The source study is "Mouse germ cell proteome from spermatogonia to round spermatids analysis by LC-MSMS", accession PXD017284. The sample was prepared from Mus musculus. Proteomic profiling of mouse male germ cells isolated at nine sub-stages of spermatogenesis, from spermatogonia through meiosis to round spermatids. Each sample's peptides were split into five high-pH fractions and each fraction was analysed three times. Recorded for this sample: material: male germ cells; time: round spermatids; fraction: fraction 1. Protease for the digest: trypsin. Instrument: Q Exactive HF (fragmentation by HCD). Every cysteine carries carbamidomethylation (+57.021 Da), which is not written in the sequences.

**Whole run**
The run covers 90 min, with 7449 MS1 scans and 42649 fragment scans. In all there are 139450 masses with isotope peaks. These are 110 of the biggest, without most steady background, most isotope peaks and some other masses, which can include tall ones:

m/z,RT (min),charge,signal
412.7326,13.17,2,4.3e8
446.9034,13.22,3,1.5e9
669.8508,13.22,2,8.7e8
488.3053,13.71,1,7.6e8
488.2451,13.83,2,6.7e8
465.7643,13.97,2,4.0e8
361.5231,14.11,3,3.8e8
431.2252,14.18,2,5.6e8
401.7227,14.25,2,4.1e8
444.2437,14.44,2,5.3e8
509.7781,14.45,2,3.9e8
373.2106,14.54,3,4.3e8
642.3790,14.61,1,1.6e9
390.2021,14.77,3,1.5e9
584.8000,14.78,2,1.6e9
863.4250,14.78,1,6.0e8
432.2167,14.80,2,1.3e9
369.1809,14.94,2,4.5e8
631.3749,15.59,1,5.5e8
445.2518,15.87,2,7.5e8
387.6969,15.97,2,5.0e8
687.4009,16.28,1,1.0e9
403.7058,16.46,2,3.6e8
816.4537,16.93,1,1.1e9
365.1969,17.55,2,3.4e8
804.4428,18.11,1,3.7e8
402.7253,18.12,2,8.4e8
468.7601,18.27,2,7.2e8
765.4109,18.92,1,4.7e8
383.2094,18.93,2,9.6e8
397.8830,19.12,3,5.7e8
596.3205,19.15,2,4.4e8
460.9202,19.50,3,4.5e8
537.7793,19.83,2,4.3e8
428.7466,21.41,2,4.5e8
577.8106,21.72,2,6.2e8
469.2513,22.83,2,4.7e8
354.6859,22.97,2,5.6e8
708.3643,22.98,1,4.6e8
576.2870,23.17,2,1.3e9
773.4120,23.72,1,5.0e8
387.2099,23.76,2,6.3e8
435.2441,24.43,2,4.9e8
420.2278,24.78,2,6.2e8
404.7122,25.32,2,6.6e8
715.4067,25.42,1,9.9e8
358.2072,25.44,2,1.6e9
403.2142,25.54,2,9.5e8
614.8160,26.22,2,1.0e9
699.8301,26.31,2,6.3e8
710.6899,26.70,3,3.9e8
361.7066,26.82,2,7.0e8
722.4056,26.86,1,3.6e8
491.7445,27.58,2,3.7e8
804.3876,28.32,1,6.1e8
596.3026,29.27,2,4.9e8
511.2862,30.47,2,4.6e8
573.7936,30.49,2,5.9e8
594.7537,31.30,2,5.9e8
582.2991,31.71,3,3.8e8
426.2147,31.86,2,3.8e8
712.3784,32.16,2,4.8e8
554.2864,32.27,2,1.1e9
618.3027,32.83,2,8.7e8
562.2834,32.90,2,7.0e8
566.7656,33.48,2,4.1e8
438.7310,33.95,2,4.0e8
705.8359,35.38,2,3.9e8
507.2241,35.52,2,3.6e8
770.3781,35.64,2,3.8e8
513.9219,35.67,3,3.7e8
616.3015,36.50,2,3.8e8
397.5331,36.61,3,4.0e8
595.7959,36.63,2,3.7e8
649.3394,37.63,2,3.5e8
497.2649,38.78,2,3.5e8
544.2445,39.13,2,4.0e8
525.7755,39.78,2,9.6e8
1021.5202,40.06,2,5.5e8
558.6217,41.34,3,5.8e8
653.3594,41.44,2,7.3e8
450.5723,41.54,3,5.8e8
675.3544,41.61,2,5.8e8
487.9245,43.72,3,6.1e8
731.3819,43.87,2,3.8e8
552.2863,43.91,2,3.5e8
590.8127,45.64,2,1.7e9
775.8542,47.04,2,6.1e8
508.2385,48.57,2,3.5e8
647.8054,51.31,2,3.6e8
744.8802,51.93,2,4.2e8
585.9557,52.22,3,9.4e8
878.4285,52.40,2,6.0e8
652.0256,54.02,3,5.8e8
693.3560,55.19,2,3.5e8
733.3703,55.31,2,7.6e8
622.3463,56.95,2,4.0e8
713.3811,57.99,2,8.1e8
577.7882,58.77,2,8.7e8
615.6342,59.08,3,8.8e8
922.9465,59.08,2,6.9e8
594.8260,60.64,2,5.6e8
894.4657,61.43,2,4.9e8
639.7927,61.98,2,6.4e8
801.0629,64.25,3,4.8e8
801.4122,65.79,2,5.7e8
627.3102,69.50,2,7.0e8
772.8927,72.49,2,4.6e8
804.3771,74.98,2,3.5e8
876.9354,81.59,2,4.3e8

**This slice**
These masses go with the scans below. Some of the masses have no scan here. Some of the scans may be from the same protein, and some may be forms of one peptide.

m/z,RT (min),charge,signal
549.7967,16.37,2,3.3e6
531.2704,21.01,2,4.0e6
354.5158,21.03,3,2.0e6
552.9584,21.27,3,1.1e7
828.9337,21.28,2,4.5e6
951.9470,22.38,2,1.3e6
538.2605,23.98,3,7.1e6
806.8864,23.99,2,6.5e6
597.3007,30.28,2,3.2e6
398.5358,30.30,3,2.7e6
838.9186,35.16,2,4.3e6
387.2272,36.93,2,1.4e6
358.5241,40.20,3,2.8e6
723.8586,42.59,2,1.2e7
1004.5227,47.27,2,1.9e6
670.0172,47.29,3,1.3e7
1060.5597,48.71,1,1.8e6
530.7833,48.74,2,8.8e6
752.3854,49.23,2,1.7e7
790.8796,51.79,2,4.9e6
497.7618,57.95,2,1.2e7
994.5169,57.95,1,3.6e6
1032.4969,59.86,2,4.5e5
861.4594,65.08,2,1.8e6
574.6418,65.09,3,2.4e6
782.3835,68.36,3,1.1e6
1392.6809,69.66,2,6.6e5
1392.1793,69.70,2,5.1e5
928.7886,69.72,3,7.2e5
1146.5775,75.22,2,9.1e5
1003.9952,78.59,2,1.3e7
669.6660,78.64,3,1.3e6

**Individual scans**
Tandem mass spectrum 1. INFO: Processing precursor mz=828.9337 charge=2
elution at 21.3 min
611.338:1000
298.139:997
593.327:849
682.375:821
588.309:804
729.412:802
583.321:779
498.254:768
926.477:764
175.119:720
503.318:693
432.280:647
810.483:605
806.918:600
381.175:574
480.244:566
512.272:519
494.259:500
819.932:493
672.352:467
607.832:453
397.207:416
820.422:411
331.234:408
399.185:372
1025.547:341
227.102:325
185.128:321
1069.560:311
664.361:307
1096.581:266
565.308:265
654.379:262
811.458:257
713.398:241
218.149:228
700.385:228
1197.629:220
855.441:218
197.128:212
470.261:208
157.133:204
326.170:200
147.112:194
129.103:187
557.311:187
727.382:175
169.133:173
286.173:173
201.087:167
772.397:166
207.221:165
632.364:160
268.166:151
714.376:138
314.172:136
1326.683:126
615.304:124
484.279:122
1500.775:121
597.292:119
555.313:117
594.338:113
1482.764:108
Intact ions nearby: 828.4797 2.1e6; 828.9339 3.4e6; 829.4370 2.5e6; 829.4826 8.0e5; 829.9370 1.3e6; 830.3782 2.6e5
Call: IAEETAVAQRPGGTTR
Posterior probability: 0.99
Close rivals: none found
Fragment ions:
* 588.31 = y6
* 926.48 = y9-NH3
* 175.12 = y1
* 819.93 = precursor-H2O++
* 672.35 = y13++
* 607.83 = y12++
* 820.42 = precursor-NH3++
* 1025.55 = y10-NH3
* 185.13 = b2
* 1069.56 = b10
* 1096.58 = y11-NH3
* 1197.63 = y12-NH3
* 855.44 = y8-NH3
* 157.13 = a2
* 557.31 = y11++
* 727.38 = y7-NH3
* 286.17 = a3
* 772.40 = y15++
* 714.38 = b7
* 314.17 = b3
* 1326.68 = y13-NH3
* 615.30 = b6
* 597.29 = b6-H2O
* 1482.76 = b15

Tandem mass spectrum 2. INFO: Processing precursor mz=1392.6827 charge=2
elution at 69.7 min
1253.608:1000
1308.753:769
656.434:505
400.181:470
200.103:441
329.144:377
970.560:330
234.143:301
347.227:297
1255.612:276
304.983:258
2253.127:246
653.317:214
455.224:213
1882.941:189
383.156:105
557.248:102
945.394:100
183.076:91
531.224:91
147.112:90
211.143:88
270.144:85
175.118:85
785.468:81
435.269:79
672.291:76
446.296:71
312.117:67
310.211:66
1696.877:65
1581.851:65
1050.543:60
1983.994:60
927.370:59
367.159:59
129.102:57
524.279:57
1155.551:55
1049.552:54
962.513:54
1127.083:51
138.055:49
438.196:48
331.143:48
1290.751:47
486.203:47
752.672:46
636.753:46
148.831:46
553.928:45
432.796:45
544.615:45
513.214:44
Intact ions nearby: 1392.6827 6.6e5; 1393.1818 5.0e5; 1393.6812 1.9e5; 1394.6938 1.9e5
Call: AQEAMPATTGEDCLPLQGQEPLVISK as its M+1 isotope
Posterior probability: 0.99
Close rivals: none found
Fragment ions:
* 1308.75 = y12
* 656.43 = y6
* 400.18 = b4
* 200.10 = b2
* 329.14 = b3
* 970.56 = y9
* 234.14 = y2
* 347.23 = y3
* 2253.13 = y21
* 1882.94 = y17
* 383.16 = b4-NH3
* 183.08 = b2-NH3
* 531.22 = b5
* 147.11 = y1
* 211.14 = internal LP
* 270.14 = internal PAT
* 785.47 = y7
* 446.30 = y4
* 312.12 = b3-NH3
* 310.21 = internal PLV
* 1696.88 = y15
* 1581.85 = y14
* 1983.99 = y18
* 129.10 = y1-H2O
* 524.28 = internal PLQGQ
* 1127.08 = y21++
* 1290.75 = y12-H2O
* 486.20 = internal DCLP
* 513.21 = b5-H2O

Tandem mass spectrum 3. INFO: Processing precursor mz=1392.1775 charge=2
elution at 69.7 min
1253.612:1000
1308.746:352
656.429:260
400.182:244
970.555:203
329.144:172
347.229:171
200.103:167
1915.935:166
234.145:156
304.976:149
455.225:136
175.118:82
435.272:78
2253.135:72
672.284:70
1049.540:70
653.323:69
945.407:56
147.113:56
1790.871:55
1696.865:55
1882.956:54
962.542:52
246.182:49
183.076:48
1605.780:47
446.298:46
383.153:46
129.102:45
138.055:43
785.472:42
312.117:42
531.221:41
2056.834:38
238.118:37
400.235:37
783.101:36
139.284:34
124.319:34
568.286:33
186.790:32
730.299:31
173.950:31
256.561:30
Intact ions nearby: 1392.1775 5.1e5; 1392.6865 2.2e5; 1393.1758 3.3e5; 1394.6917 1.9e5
Call: AQEAMPATTGEDCLPLQGQEPLVISK
Posterior probability: 0.99
Close rivals: none found
Fragment ions:
* 1308.75 = y12
* 656.43 = y6
* 400.18 = b4
* 970.56 = y9
* 329.14 = b3
* 347.23 = y3
* 200.10 = b2
* 234.15 = y2
* 2253.14 = y21
* 653.32 = internal PLQGQE
* 147.11 = y1
* 1882.96 = y17
* 183.08 = b2-NH3
* 446.30 = y4
* 383.15 = b4-NH3
* 129.10 = y1-H2O
* 785.47 = y7
* 312.12 = b3-NH3
* 531.22 = b5

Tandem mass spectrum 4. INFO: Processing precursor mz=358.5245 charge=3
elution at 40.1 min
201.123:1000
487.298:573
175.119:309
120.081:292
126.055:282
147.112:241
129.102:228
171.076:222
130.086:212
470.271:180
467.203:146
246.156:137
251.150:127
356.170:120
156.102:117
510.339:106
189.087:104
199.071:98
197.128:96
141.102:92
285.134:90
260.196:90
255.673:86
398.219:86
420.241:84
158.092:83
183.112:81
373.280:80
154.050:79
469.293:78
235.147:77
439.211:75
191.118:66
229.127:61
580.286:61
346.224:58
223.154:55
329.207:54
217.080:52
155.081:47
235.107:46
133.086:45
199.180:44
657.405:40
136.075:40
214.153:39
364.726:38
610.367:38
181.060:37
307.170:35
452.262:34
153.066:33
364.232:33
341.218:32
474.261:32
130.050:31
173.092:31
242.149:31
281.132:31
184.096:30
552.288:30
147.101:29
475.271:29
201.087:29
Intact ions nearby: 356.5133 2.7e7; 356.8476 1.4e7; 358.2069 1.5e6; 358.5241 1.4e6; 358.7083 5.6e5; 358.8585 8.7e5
Call: ESEAFHLIK
Posterior probability: 0.99
Close rivals: none found
Fragment ions:
* 120.08 = Imm-F
* 147.11 = y1
* 129.10 = y1-H2O
* 130.09 = y1-NH3
* 356.17 = internal AFH
* 510.34 = y4
* 189.09 = a2
* 199.07 = b2-H2O
* 260.20 = y2
* 255.67 = y4++
* 398.22 = internal FHL
* 420.24 = y7-H2O++
* 373.28 = y3
* 329.21 = y5++
* 217.08 = b2
* 657.41 = y5
* 364.73 = y6++
* 364.23 = internal HLI

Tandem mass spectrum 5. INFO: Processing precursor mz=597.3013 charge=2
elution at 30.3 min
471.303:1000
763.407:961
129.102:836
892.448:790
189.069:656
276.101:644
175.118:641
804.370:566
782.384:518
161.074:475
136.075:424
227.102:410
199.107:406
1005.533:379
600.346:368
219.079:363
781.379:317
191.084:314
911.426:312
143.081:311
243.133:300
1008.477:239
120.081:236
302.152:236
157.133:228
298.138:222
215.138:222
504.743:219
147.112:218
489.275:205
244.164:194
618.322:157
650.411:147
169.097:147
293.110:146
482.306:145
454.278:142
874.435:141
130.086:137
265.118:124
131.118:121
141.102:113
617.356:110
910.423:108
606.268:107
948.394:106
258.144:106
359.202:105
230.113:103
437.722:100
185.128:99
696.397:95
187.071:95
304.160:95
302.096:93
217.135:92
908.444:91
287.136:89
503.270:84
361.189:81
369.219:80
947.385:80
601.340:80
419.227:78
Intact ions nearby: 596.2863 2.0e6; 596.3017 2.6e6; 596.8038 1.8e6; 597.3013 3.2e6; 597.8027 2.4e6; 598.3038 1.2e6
Call: GMLEYEPAKR
Posterior probability: 0.99
Close rivals: none found
Fragment ions:
* 471.30 = y4
* 763.41 = y6
* 892.45 = y7
* 189.07 = b2
* 175.12 = y1
* 161.07 = a2
* 136.08 = Imm-Y
* 1005.53 = y8
* 600.35 = y5
* 302.15 = b3
* 298.14 = internal EPA
* 454.28 = y4-NH3
* 874.44 = y7-H2O
* 437.72 = y7-H2O++
* 503.27 = y8++

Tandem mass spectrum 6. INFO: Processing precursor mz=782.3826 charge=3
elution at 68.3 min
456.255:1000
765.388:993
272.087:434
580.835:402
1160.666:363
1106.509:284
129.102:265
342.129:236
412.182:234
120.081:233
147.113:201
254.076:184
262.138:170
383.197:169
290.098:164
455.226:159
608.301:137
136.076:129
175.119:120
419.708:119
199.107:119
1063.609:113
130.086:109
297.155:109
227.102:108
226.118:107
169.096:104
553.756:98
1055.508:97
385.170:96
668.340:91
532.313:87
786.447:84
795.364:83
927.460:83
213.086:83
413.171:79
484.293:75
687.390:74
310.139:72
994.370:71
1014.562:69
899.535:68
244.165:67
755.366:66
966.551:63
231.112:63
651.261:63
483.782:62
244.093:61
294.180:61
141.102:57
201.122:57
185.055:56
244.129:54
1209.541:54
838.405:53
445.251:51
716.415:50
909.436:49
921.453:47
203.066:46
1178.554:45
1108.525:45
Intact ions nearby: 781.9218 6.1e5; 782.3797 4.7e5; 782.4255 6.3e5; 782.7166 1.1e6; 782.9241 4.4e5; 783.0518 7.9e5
Call: GAPAQDPVFTALAPEDPPDPSPR
Posterior probability: 0.90
Close rivals: none found
Fragment ions:
* 456.26 = y4
* 765.39 = y7
* 1106.51 = y10
* 342.13 = internal PED
* 412.18 = internal PAQD
* 120.08 = Imm-F
* 383.20 = y7++
* 608.30 = internal PAQDPV
* 175.12 = y1
* 297.16 = b4
* 226.12 = b3
* 553.76 = y10++
* 1055.51 = b11
* 668.34 = y6
* 310.14 = internal DPP
* 651.26 = internal PEDPPD
Looks chimeric with: DSSLPPHILEVIDK (2+), giving y1 147.11, b2 203.07, y2 262.14, b3 290.10, y6 716.42, y9 1063.61, y10 1160.67

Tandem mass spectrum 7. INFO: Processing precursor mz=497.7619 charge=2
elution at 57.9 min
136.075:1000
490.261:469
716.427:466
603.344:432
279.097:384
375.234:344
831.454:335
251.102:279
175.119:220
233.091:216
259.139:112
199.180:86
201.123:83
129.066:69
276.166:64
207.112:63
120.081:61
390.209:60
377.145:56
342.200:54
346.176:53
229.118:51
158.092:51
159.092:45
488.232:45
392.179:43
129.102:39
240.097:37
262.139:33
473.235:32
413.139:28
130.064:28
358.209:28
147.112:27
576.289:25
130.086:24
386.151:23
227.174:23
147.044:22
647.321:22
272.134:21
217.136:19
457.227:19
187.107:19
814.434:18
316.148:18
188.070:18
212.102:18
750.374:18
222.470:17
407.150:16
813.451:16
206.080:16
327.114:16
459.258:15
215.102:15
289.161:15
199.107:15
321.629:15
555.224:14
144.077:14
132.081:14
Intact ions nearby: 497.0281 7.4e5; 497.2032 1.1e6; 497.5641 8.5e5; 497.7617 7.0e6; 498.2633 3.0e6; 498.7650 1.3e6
Call: YDLLDVTR
Posterior probability: 0.99
Close rivals: none found
Fragment ions:
* 136.08 = Imm-Y
* 490.26 = y4
* 716.43 = y6
* 603.34 = y5
* 279.10 = b2
* 375.23 = y3
* 831.45 = y7
* 251.10 = a2
* 175.12 = y1
* 259.14 = y2-NH3
* 199.18 = internal LL-CO
* 201.12 = internal VT
* 276.17 = y2
* 342.20 = internal DLL
* 229.12 = internal DL
* 158.09 = y1-NH3
* 392.18 = b3
* 473.24 = y4-NH3
* 358.21 = y3-NH3
* 227.17 = internal LL
* 457.23 = internal DLLD
* 187.11 = internal DV-CO
* 814.43 = y7-NH3
* 316.15 = internal DVT
* 813.45 = y7-H2O
* 215.10 = internal DV

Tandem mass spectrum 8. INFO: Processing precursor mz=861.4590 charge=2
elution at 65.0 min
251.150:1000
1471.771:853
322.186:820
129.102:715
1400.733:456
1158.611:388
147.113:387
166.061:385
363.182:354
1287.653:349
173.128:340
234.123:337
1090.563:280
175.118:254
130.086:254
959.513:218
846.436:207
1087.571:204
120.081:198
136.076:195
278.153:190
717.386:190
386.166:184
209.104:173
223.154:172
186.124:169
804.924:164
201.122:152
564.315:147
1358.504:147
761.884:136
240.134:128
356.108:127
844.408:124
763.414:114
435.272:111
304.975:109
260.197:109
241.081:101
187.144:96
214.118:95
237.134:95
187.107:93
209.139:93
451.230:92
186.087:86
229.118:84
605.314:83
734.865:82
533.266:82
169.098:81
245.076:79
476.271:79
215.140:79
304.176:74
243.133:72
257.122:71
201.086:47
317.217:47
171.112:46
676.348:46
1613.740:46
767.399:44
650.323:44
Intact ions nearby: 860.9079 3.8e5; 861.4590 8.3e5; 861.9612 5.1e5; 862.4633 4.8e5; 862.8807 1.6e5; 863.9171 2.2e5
Call: IHALEAQIEALEQTR
Posterior probability: 0.99
Close rivals: none found
Fragment ions:
* 251.15 = b2
* 1471.77 = y13
* 322.19 = b3
* 1400.73 = y12
* 1158.61 = y10
* 1287.65 = y11
* 175.12 = y1
* 959.51 = y8
* 846.44 = y7
* 1087.57 = y9
* 717.39 = y6
* 209.10 = internal HA
* 223.15 = a2
* 804.92 = y14++
* 564.32 = b5
* 763.41 = b7
* 435.27 = b4
* 451.23 = internal HALE
* 533.27 = y4
* 215.14 = internal LE-CO
* 304.18 = b3-H2O
* 243.13 = internal LE
* 201.09 = internal EA

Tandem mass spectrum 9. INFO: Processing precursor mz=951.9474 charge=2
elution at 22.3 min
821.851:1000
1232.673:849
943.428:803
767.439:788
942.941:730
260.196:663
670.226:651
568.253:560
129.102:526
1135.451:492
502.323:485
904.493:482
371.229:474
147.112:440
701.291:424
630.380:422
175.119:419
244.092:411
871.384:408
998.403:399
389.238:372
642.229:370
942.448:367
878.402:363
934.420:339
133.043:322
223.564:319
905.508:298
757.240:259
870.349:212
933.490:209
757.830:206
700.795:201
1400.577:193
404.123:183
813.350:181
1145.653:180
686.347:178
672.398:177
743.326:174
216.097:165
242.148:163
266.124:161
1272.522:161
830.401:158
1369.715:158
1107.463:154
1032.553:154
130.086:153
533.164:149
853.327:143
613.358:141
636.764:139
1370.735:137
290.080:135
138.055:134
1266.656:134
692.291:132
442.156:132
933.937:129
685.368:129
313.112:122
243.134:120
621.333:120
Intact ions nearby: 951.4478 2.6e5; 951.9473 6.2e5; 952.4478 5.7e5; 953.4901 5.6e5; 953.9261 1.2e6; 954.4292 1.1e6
Call: NECEHSLQHHQLELK as its M+1 isotope
Posterior probability: 0.99
Close rivals: none found
Fragment ions:
* 821.85 = b13++
* 1232.67 = y10
* 767.44 = y6
* 942.94 = precursor-NH3++
* 260.20 = y2
* 670.23 = b5
* 129.10 = y1-H2O
* 1135.45 = b9
* 502.32 = y4
* 904.49 = y7
* 371.23 = y3-H2O
* 147.11 = y1
* 701.29 = b11++ iso1
* 630.38 = y5
* 244.09 = b2
* 998.40 = b8
* 389.24 = y3
* 642.23 = a5
* 942.45 = precursor-H2O++
* 878.40 = b14++
* 133.04 = Imm-C(cam)
* 870.35 = b7
* 700.80 = b11++
* 1400.58 = b11
* 404.12 = b3
* 813.35 = b13-NH3++
* 1145.65 = y9
* 216.10 = a2
* 242.15 = internal LQ
* 266.12 = internal QH
* 1272.52 = b10
* 1369.72 = y11
* 1107.46 = a9
* 1032.55 = y8
* 130.09 = y1-NH3
* 533.16 = b4
* 853.33 = b7-NH3
* 613.36 = y5-NH3
* 636.76 = b10++
* 290.08 = internal EC
* 685.37 = y11++
* 243.13 = internal LE

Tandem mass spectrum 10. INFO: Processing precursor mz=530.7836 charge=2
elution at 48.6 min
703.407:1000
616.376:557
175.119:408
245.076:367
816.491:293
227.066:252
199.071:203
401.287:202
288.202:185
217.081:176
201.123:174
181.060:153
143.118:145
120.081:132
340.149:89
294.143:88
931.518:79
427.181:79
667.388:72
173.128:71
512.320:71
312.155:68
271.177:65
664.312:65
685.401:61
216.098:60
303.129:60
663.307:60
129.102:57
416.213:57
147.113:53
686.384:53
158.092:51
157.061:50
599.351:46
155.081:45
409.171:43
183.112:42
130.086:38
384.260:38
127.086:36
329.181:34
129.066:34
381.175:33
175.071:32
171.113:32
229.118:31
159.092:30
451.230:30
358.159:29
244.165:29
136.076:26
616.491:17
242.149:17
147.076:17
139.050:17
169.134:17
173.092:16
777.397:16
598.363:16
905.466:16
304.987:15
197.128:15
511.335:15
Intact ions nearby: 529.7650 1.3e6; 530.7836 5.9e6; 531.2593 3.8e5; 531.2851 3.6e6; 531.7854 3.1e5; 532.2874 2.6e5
Call: EDLSSQLLR
Posterior probability: 0.99
Close rivals: none found
Fragment ions:
* 703.41 = y6
* 616.38 = y5
* 175.12 = y1
* 245.08 = b2
* 816.49 = y7
* 227.07 = b2-H2O
* 401.29 = y3
* 288.20 = y2
* 217.08 = a2
* 201.12 = internal LS
* 340.15 = b3-H2O
* 931.52 = y8
* 427.18 = b4-H2O
* 173.13 = internal LS-CO
* 512.32 = y4-NH3
* 271.18 = y2-NH3
* 685.40 = y6-H2O
* 216.10 = internal SQ
* 303.13 = internal SSQ
* 416.21 = internal LSSQ
* 686.38 = y6-NH3
* 158.09 = y1-NH3
* 157.06 = internal SS-H2O
* 599.35 = y5-NH3
* 183.11 = internal LS-H2O
* 384.26 = y3-NH3
* 329.18 = internal SQL
* 175.07 = internal SS
* 229.12 = internal DL
* 358.16 = b3
* 242.15 = internal QL
* 147.08 = internal SS-CO
* 598.36 = y5-H2O
* 511.34 = y4-H2O

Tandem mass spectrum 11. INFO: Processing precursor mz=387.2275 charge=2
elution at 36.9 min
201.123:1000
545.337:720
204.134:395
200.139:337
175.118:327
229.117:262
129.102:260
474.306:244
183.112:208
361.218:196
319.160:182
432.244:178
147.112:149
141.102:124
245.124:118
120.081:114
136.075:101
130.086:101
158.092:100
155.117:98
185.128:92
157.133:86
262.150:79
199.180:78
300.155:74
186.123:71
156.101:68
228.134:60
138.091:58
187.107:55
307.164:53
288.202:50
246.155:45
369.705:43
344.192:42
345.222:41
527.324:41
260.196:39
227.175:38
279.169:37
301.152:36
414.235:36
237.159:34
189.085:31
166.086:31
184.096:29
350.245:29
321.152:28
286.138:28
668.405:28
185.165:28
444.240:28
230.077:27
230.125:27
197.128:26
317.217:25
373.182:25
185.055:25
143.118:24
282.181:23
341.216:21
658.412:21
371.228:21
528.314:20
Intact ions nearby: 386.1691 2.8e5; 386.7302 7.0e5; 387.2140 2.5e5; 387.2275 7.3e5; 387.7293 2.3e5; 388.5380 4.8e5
Call: DLALVSR
Posterior probability: 0.99
Close rivals: none found
Fragment ions:
* 201.12 = a2
* 545.34 = y5
* 175.12 = y1
* 229.12 = b2
* 474.31 = y4
* 361.22 = y3
* 245.12 = y2-NH3
* 158.09 = y1-NH3
* 185.13 = internal LA
* 157.13 = internal LA-CO
* 262.15 = y2
* 300.16 = b3
* 187.11 = internal VS
* 344.19 = y3-NH3
* 527.32 = y5-H2O
* 658.41 = y6
* 371.23 = internal ALVS
* 528.31 = y5-NH3

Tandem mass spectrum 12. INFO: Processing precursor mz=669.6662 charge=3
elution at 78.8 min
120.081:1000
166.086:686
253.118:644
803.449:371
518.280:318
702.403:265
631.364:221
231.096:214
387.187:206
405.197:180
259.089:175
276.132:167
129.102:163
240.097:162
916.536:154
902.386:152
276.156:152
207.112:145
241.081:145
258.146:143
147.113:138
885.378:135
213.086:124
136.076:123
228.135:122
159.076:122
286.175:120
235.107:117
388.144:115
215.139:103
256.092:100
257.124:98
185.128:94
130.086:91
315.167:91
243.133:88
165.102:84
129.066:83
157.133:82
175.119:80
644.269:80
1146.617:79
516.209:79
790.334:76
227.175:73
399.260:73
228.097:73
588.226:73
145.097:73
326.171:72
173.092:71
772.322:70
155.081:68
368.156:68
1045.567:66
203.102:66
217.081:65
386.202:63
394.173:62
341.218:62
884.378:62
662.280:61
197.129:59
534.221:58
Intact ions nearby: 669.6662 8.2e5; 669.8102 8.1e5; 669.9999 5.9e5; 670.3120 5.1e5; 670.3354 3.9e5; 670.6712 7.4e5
Call: EEFQQQATELTAIIEEK
Posterior probability: 0.99
Close rivals: none found
Fragment ions:
* 120.08 = Imm-F
* 803.45 = y7
* 518.28 = y4
* 702.40 = y6
* 631.36 = y5
* 231.10 = a2
* 387.19 = y3-H2O
* 405.20 = y3
* 259.09 = b2
* 276.13 = internal FQ
* 129.10 = y1-H2O
* 916.54 = y8
* 276.16 = y2
* 241.08 = b2-H2O
* 258.15 = y2-H2O
* 147.11 = y1
* 286.18 = internal LTA
* 388.14 = b3-H2O
* 215.14 = internal LT
* 257.12 = internal QQ
* 185.13 = internal AI
* 130.09 = y1-NH3
* 243.13 = internal EL
* 157.13 = internal AI-CO
* 644.27 = b5-H2O
* 1146.62 = y10
* 516.21 = b4-H2O
* 790.33 = b6
* 227.18 = internal II
* 399.26 = internal LTAI
* 145.10 = internal AT-CO
* 173.09 = internal AT
* 772.32 = b6-H2O
* 155.08 = internal AT-H2O
* 1045.57 = y9
* 203.10 = y3++
* 662.28 = b5
* 197.13 = internal LT-H2O
* 534.22 = b4

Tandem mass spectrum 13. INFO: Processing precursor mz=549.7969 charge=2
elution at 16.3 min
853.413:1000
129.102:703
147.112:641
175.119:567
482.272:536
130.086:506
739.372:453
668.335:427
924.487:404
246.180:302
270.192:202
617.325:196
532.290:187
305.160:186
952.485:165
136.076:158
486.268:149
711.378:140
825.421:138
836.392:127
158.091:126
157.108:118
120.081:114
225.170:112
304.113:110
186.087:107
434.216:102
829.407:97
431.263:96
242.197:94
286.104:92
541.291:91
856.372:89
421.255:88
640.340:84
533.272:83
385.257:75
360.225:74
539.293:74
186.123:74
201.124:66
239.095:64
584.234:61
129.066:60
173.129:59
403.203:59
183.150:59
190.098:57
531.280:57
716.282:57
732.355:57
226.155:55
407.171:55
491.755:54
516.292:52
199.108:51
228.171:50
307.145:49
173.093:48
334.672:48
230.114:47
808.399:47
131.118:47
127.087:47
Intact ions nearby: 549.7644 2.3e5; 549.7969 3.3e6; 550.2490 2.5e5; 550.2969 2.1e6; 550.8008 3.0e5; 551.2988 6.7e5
Call: RIPN[+0.9840]GEANVK
Posterior probability: 0.99
Close rivals: none found
Fragment ions:
* 853.41 = b8
* 129.10 = y1-H2O
* 147.11 = y1
* 482.27 = b4
* 130.09 = y1-NH3
* 739.37 = b7
* 668.34 = b6
* 924.49 = y9-H2O
* 246.18 = y2
* 270.19 = b2
* 617.33 = y6
* 952.49 = b9
* 711.38 = a7
* 825.42 = a8
* 836.39 = b8-NH3
* 158.09 = internal AN-CO
* 186.09 = internal AN
* 829.41 = y8
* 431.26 = y4
* 242.20 = a2
* 541.29 = precursor-NH3++
* 640.34 = a6
* 360.23 = y3
* 539.29 = b5
* 584.23 = internal PN[+0.9840]GEAN
* 732.36 = y7
* 228.17 = y2-H2O
* 334.67 = b6++

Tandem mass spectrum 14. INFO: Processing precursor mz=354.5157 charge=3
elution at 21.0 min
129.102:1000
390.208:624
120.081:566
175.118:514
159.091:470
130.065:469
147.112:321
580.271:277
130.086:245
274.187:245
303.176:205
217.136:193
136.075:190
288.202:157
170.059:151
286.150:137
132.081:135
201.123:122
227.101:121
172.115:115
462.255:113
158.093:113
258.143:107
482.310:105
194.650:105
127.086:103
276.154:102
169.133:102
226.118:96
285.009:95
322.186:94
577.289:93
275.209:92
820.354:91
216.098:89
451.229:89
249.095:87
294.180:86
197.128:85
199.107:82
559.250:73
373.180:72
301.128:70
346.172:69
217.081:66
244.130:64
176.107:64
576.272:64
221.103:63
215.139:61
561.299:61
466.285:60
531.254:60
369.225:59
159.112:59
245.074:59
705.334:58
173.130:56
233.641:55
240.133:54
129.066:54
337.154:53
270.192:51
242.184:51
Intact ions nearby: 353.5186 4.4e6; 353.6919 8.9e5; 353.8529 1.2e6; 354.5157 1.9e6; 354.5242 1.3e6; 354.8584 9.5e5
Call: LKDEWSQR
Posterior probability: 0.98
Close rivals: none found
Fragment ions:
* 390.21 = y3
* 175.12 = y1
* 159.09 = Imm-W
* 303.18 = y2
* 286.15 = y2-NH3
* 158.09 = y1-NH3
* 820.35 = y6
* 559.25 = internal KDEW
* 373.18 = y3-NH3
* 705.33 = y5
* 242.18 = b2

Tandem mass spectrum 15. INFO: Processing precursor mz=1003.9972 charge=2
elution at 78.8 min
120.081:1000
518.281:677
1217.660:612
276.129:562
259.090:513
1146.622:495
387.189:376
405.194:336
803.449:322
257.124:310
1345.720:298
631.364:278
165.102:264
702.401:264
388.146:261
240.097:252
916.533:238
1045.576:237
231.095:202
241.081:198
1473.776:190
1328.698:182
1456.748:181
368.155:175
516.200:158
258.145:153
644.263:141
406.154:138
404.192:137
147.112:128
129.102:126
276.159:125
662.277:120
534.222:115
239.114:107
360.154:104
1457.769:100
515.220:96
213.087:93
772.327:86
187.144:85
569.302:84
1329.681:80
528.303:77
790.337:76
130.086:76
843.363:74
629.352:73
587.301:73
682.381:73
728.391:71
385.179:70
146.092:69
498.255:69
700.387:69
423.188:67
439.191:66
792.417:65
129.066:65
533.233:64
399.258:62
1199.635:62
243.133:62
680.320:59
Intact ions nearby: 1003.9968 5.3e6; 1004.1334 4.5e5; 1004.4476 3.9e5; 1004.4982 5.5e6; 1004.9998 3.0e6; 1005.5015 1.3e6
The same neutral mass as scan 12, at another charge and at about the same time. Shared peaks include scan 12's y3, y4, y5, y6, y7, y8, y9 and y10.
Call: EEFQQQATELTAIIEEK
Posterior probability: 0.99
Close rivals: none found
Fragment ions:
* 120.08 = Imm-F
* 518.28 = y4
* 1217.66 = y11
* 259.09 = b2
* 1146.62 = y10
* 387.19 = y3-H2O
* 405.19 = y3
* 803.45 = y7
* 257.12 = internal QQ
* 1345.72 = y12
* 631.36 = y5
* 702.40 = y6
* 388.15 = b3-H2O
* 916.53 = y8
* 1045.58 = y9
* 231.10 = a2
* 241.08 = b2-H2O
* 1473.78 = y13
* 1328.70 = y12-NH3
* 1456.75 = y13-NH3
* 258.15 = y2-H2O
* 644.26 = b5-H2O
* 404.19 = internal FQQ
* 147.11 = y1
* 129.10 = y1-H2O
* 662.28 = b5
* 534.22 = b4
* 772.33 = b6-H2O
* 790.34 = b6
* 130.09 = y1-NH3
* 843.36 = b7-H2O
* 728.39 = y13-H2O++
* 792.42 = y14-H2O++
* 533.23 = internal EFQQ
* 399.26 = internal LTAI
* 243.13 = internal EL

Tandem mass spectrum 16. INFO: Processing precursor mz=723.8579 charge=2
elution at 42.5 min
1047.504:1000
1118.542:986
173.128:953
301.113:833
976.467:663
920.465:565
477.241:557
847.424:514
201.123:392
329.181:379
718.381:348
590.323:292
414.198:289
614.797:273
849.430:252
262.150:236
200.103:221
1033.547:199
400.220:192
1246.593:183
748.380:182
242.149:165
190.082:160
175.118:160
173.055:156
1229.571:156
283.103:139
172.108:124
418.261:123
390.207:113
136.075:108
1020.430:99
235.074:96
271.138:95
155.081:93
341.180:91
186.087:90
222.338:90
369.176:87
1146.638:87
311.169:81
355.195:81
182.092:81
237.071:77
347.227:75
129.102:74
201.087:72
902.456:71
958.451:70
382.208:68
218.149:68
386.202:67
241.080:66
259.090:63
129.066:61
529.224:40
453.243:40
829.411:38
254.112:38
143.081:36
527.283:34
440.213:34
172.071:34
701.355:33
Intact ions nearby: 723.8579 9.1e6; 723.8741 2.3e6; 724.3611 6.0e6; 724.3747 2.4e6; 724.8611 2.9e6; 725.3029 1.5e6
Call: SLQAAEEQLSQSR
Posterior probability: 0.99
Close rivals: none found
Fragment ions:
* 1047.50 = y9
* 1118.54 = y10
* 173.13 = a2
* 976.47 = y8
* 477.24 = y4
* 847.42 = y7
* 201.12 = b2
* 329.18 = b3
* 718.38 = y6
* 590.32 = y5
* 614.80 = y11-H2O++
* 262.15 = y2
* 200.10 = internal QA
* 400.22 = b4
* 1246.59 = y11
* 242.15 = internal LQ
* 175.12 = y1
* 1229.57 = y11-NH3
* 172.11 = internal QA-CO
* 390.21 = y3
* 271.14 = internal QAA
* 311.17 = b3-H2O
* 201.09 = internal AE
* 958.45 = y8-H2O
* 382.21 = b4-H2O
* 241.08 = internal EE-H2O
* 259.09 = internal EE
* 453.24 = b5-H2O
* 829.41 = y7-H2O
* 143.08 = internal AA
* 701.36 = y6-NH3
Looks chimeric with: DGQLIATGSADASIK (2+), giving b2 173.06, b3 301.11, y3 347.23, b4 414.20, y4 418.26, b5 527.28, y8 748.38, y9 849.43, y10 920.47, y11 1033.55, y12 1146.64

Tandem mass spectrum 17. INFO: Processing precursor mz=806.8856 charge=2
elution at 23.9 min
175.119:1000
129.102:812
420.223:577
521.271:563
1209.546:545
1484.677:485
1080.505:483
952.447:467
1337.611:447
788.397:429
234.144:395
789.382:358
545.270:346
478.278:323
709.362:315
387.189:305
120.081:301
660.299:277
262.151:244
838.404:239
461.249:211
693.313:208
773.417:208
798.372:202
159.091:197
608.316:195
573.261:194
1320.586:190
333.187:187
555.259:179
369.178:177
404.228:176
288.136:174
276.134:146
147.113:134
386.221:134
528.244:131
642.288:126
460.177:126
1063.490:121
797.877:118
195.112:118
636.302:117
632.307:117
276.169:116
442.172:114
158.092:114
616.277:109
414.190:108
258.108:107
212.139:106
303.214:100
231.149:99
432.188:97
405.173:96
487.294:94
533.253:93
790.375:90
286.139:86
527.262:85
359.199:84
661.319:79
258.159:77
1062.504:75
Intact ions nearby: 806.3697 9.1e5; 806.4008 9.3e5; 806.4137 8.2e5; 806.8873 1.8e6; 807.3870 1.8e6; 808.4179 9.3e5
Call: KFQEQNETFQASR
Posterior probability: 0.99
Close rivals: none found
Fragment ions:
* 175.12 = y1
* 1209.55 = y10
* 1484.68 = y12
* 1080.51 = y9
* 952.45 = y8
* 1337.61 = y11
* 709.36 = y6
* 120.08 = Imm-F
* 660.30 = y11-H2O++
* 262.15 = y2
* 838.40 = y7
* 461.25 = y4
* 798.37 = precursor-NH3++
* 608.32 = y5
* 1320.59 = y11-NH3
* 333.19 = y3
* 404.23 = b3
* 276.13 = internal FQ
* 386.22 = b3-H2O
* 1063.49 = y9-NH3
* 797.88 = precursor-H2O++
* 276.17 = b2
* 158.09 = y1-NH3
* 258.11 = internal QE
* 405.17 = internal FQE
* 258.16 = b2-H2O
* 1062.50 = y9-H2O

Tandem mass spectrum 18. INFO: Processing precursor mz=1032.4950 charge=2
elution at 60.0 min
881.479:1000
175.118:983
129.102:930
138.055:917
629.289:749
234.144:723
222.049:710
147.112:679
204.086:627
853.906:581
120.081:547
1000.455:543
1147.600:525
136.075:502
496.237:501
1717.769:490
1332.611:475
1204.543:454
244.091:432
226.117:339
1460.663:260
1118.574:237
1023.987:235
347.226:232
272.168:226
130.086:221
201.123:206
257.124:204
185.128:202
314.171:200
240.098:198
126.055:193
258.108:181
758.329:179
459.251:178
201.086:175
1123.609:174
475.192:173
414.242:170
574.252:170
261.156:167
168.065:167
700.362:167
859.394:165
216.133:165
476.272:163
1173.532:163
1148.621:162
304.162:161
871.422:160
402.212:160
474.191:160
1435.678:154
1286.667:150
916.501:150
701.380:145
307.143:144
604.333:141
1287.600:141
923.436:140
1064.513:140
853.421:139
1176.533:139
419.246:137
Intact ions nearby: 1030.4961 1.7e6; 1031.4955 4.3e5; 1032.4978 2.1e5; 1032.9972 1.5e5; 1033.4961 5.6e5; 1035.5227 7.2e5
Call: RDEIDELEGFQQQEISK
Posterior probability: 0.99
Close rivals: none found
Fragment ions:
* 129.10 = y1-H2O
* 629.29 = b5
* 234.14 = y2
* 147.11 = y1
* 120.08 = Imm-F
* 1000.46 = b8
* 1717.77 = b14
* 1332.61 = b11
* 1204.54 = b10
* 1460.66 = b12
* 1023.99 = precursor-NH3++
* 347.23 = y3
* 130.09 = y1-NH3
* 758.33 = b6
* 459.25 = y4-NH3
* 859.39 = b14++
* 216.13 = y2-H2O
* 476.27 = y4
* 871.42 = b7
* 1435.68 = y12
* 604.33 = y5
* 1176.53 = y10-NH3

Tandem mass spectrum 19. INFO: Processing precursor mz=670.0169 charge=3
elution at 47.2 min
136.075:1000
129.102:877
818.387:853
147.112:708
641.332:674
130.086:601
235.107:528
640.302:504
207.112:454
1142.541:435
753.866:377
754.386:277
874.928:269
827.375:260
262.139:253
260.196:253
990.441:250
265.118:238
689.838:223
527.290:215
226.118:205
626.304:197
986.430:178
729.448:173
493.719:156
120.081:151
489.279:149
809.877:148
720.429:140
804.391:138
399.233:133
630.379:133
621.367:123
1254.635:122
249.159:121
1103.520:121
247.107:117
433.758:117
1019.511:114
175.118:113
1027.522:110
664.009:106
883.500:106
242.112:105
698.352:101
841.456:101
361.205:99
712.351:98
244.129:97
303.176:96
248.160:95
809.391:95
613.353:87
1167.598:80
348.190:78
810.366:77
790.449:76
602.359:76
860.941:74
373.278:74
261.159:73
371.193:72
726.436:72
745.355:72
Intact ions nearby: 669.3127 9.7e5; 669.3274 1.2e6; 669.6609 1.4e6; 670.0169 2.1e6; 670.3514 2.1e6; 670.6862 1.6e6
Call: RLEQNLSGEDHVQELLK
Posterior probability: 0.99
Close rivals: none found
Fragment ions:
* 129.10 = y1-H2O
* 818.39 = b14++
* 147.11 = y1
* 641.33 = b5
* 130.09 = y1-NH3
* 640.30 = b11++
* 1142.54 = b10
* 753.87 = b13++
* 874.93 = b15++
* 260.20 = y2
* 689.84 = b12++
* 527.29 = b4
* 729.45 = y6
* 809.88 = b14-NH3++
* 399.23 = b3
* 630.38 = y5
* 1254.64 = y11
* 433.76 = y7++
* 1027.52 = b9
* 664.01 = precursor-H2O+++
* 841.46 = b7
* 809.39 = b14-H2O++
* 613.35 = y5-NH3
* 1167.60 = y10
* 373.28 = y3
* 371.19 = internal LEQ
* 745.36 = b13-NH3++

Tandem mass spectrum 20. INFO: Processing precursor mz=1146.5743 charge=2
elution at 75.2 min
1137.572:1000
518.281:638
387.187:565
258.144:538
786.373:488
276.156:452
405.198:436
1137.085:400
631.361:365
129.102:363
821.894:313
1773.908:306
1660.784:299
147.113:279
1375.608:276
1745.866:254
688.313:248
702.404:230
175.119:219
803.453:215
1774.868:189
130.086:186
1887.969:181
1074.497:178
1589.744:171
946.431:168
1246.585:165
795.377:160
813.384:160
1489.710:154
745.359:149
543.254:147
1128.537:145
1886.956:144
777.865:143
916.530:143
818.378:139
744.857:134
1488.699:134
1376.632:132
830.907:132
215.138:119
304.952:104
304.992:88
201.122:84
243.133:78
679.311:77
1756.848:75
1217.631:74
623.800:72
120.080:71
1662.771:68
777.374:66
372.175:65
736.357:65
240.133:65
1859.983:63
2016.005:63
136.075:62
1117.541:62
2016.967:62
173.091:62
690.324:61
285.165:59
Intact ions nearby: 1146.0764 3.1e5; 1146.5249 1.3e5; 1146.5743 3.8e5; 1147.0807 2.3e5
Call: QREEFQQQATELTAIIEEK as its M+1 isotope
Posterior probability: 0.99
Close rivals: none found
Fragment ions:
* 1137.57 = precursor-NH3++
* 518.28 = y4
* 387.19 = y3-H2O
* 258.14 = y2-H2O
* 786.37 = b13-H2O++
* 276.16 = y2
* 405.20 = y3
* 1137.09 = precursor-H2O++
* 631.36 = y5
* 129.10 = y1-H2O
* 821.89 = b14-H2O++
* 1773.91 = b15
* 1660.78 = b14
* 147.11 = y1
* 1375.61 = b11
* 688.31 = b11++
* 702.40 = y6
* 803.45 = y7
* 130.09 = y1-NH3
* 1887.97 = b16 iso1
* 1074.50 = b8
* 1589.74 = b13
* 946.43 = b7
* 1246.59 = b10
* 795.38 = b13++
* 1489.71 = b12 iso1
* 745.36 = b12++ iso1
* 543.25 = b4
* 1886.96 = b16
* 916.53 = y8
* 818.38 = b6
* 744.86 = b12++
* 1488.70 = b12
* 830.91 = b14++
* 215.14 = internal LT
* 243.13 = internal EL
* 679.31 = b11-H2O++
* 1756.85 = b15-NH3
* 623.80 = b10++
* 120.08 = Imm-F
* 372.18 = internal IEE
* 736.36 = b12-NH3++
* 2016.01 = b17
* 173.09 = internal AT
* 690.32 = b5
* 285.17 = b2

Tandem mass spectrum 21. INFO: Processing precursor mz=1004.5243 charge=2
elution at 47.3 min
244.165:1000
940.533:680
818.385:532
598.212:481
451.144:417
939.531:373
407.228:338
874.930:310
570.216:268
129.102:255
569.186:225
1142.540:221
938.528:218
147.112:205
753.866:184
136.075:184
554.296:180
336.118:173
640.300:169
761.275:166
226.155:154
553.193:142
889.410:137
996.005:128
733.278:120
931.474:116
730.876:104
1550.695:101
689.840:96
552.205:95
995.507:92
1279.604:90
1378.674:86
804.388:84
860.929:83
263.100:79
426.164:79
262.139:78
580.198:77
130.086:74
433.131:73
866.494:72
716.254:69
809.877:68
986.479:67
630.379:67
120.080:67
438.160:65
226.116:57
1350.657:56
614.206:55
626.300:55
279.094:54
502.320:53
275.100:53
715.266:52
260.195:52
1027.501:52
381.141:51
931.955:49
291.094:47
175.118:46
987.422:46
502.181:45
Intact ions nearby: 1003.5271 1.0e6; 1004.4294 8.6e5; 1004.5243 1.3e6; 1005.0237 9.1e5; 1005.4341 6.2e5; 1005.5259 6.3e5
The same neutral mass as scan 19, at another charge and at about the same time. Recurring here: that scan's b11++, b12++, b13++, b14++, b15++, y1, y2 and y5.
Call: RLEQNLSGEDHVQELLK
Posterior probability: 0.99
Close rivals: none found
Fragment ions:
* 818.39 = b14++
* 874.93 = b15++
* 129.10 = y1-H2O
* 1142.54 = b10
* 147.11 = y1
* 753.87 = b13++
* 640.30 = b11++
* 996.01 = precursor-NH3++
* 931.47 = b16++
* 689.84 = b12++
* 995.51 = precursor-H2O++
* 1279.60 = b11
* 1378.67 = b12
* 860.93 = y15-H2O++
* 130.09 = y1-NH3
* 866.49 = y7
* 809.88 = b14-NH3++
* 630.38 = y5
* 502.32 = y4
* 260.20 = y2
* 1027.50 = b9

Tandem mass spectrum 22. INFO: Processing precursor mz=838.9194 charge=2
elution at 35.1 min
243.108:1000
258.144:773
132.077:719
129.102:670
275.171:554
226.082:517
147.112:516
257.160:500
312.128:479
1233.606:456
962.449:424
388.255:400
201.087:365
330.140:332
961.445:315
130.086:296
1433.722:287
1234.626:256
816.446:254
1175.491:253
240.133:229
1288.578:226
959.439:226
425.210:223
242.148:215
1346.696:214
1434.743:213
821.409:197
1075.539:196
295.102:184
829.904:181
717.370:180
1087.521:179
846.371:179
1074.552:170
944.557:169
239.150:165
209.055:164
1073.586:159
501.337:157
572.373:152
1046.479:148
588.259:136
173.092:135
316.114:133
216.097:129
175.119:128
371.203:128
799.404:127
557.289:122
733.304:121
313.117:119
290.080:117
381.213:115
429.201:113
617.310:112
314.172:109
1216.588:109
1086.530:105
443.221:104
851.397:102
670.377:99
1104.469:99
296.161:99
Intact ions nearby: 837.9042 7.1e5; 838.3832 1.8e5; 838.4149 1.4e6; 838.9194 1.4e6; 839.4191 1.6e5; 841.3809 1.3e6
Call: NQSLCEKDEALLQK as its M+1 isotope
Posterior probability: 0.99
Close rivals: none found
Fragment ions:
* 243.11 = b2
* 258.14 = y2-NH3
* 129.10 = y1-H2O
* 275.17 = y2
* 226.08 = b2-NH3
* 147.11 = y1
* 257.16 = y2-H2O
* 312.13 = b3-H2O
* 1233.61 = y10
* 388.26 = y3
* 201.09 = internal EA
* 330.14 = b3
* 130.09 = y1-NH3
* 1433.72 = y12
* 816.45 = y7
* 1175.49 = b10
* 1288.58 = b11
* 425.21 = b4-H2O
* 242.15 = internal LQ
* 1346.70 = y11
* 829.90 = precursor-NH3++
* 717.37 = y12++
* 944.56 = y8
* 1073.59 = y9
* 501.34 = y4
* 572.37 = y5
* 588.26 = b10++
* 173.09 = internal EA-CO
* 316.11 = internal DEA
* 216.10 = internal QS
* 313.12 = b3-NH3
* 290.08 = internal CE
* 617.31 = y10++
* 314.17 = internal EAL
* 1216.59 = y10-NH3
* 443.22 = b4
* 1104.47 = b9
* 296.16 = internal EAL-H2O

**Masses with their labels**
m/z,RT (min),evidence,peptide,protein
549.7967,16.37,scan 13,RIPN[+0.9840]GEANVK,Stk11
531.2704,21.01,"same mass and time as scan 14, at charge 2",LKDEWSQR,Golga1
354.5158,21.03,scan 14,LKDEWSQR,Golga1
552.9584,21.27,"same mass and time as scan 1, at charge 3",IAEETAVAQRPGGTTR,Golga1
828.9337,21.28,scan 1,IAEETAVAQRPGGTTR,Golga1
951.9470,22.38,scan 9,NECEHSLQHHQLELK as its M+1 isotope,Golga1
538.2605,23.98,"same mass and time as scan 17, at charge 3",KFQEQNETFQASR,Golga1
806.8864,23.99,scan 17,KFQEQNETFQASR,Golga1
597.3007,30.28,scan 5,GMLEYEPAKR,Stk11
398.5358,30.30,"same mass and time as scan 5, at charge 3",GMLEYEPAKR,Stk11
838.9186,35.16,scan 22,NQSLCEKDEALLQK as its M+1 isotope,Golga1
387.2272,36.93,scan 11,DLALVSR,Ints3
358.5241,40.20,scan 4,ESEAFHLIK,Golga1
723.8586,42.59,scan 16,SLQAAEEQLSQSR,Golga1
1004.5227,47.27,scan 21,RLEQNLSGEDHVQELLK,Golga1
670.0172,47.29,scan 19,RLEQNLSGEDHVQELLK,Golga1
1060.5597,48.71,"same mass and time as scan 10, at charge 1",EDLSSQLLR,Golga1
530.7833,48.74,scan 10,EDLSSQLLR,Golga1
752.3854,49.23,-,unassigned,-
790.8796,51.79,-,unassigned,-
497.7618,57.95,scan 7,YDLLDVTR,Naglu
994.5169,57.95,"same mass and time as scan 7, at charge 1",YDLLDVTR,Naglu
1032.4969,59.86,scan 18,RDEIDELEGFQQQEISK,Golga1
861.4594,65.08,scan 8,IHALEAQIEALEQTR,Golga1
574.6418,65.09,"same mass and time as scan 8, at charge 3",IHALEAQIEALEQTR,Golga1
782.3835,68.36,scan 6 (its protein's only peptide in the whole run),GAPAQDPVFTALAPEDPPDPSPR,UPF0449 protein C19orf25 homolog (Q9D7E4) (rests on one peptide)
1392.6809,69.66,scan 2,AQEAMPATTGEDCLPLQGQEPLVISK as its M+1 isotope,Golga1
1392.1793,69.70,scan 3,AQEAMPATTGEDCLPLQGQEPLVISK,Golga1
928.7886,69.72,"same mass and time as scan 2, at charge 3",AQEAMPATTGEDCLPLQGQEPLVISK as its M+1 isotope,Golga1
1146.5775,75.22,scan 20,QREEFQQQATELTAIIEEK as its M+1 isotope,Golga1
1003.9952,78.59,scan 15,EEFQQQATELTAIIEEK,Golga1
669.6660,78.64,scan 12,EEFQQQATELTAIIEEK,Golga1

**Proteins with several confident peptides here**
- Scans 1, 2, 3, 4, 8, 9, 10, 12, 14, 15, 16, 17, 18, 19, 20, 21 and 22: 14 peptides of Golgin subfamily A member 1 (Golga1, Q9CW79). These scans cover residues 9-24, 54-62, 105-117, 167-183, 306-322, 362-374, 412-426, 452-466, 468-475, 492-524, 557-582 and 701-709 of its 758 residues.
- Scans 5 and 13: 2 peptides of Serine/threonine-protein kinase STK11 (Stk11, Q9WTK7). These scans cover residues 87-96 and 288-297 of its 436 residues.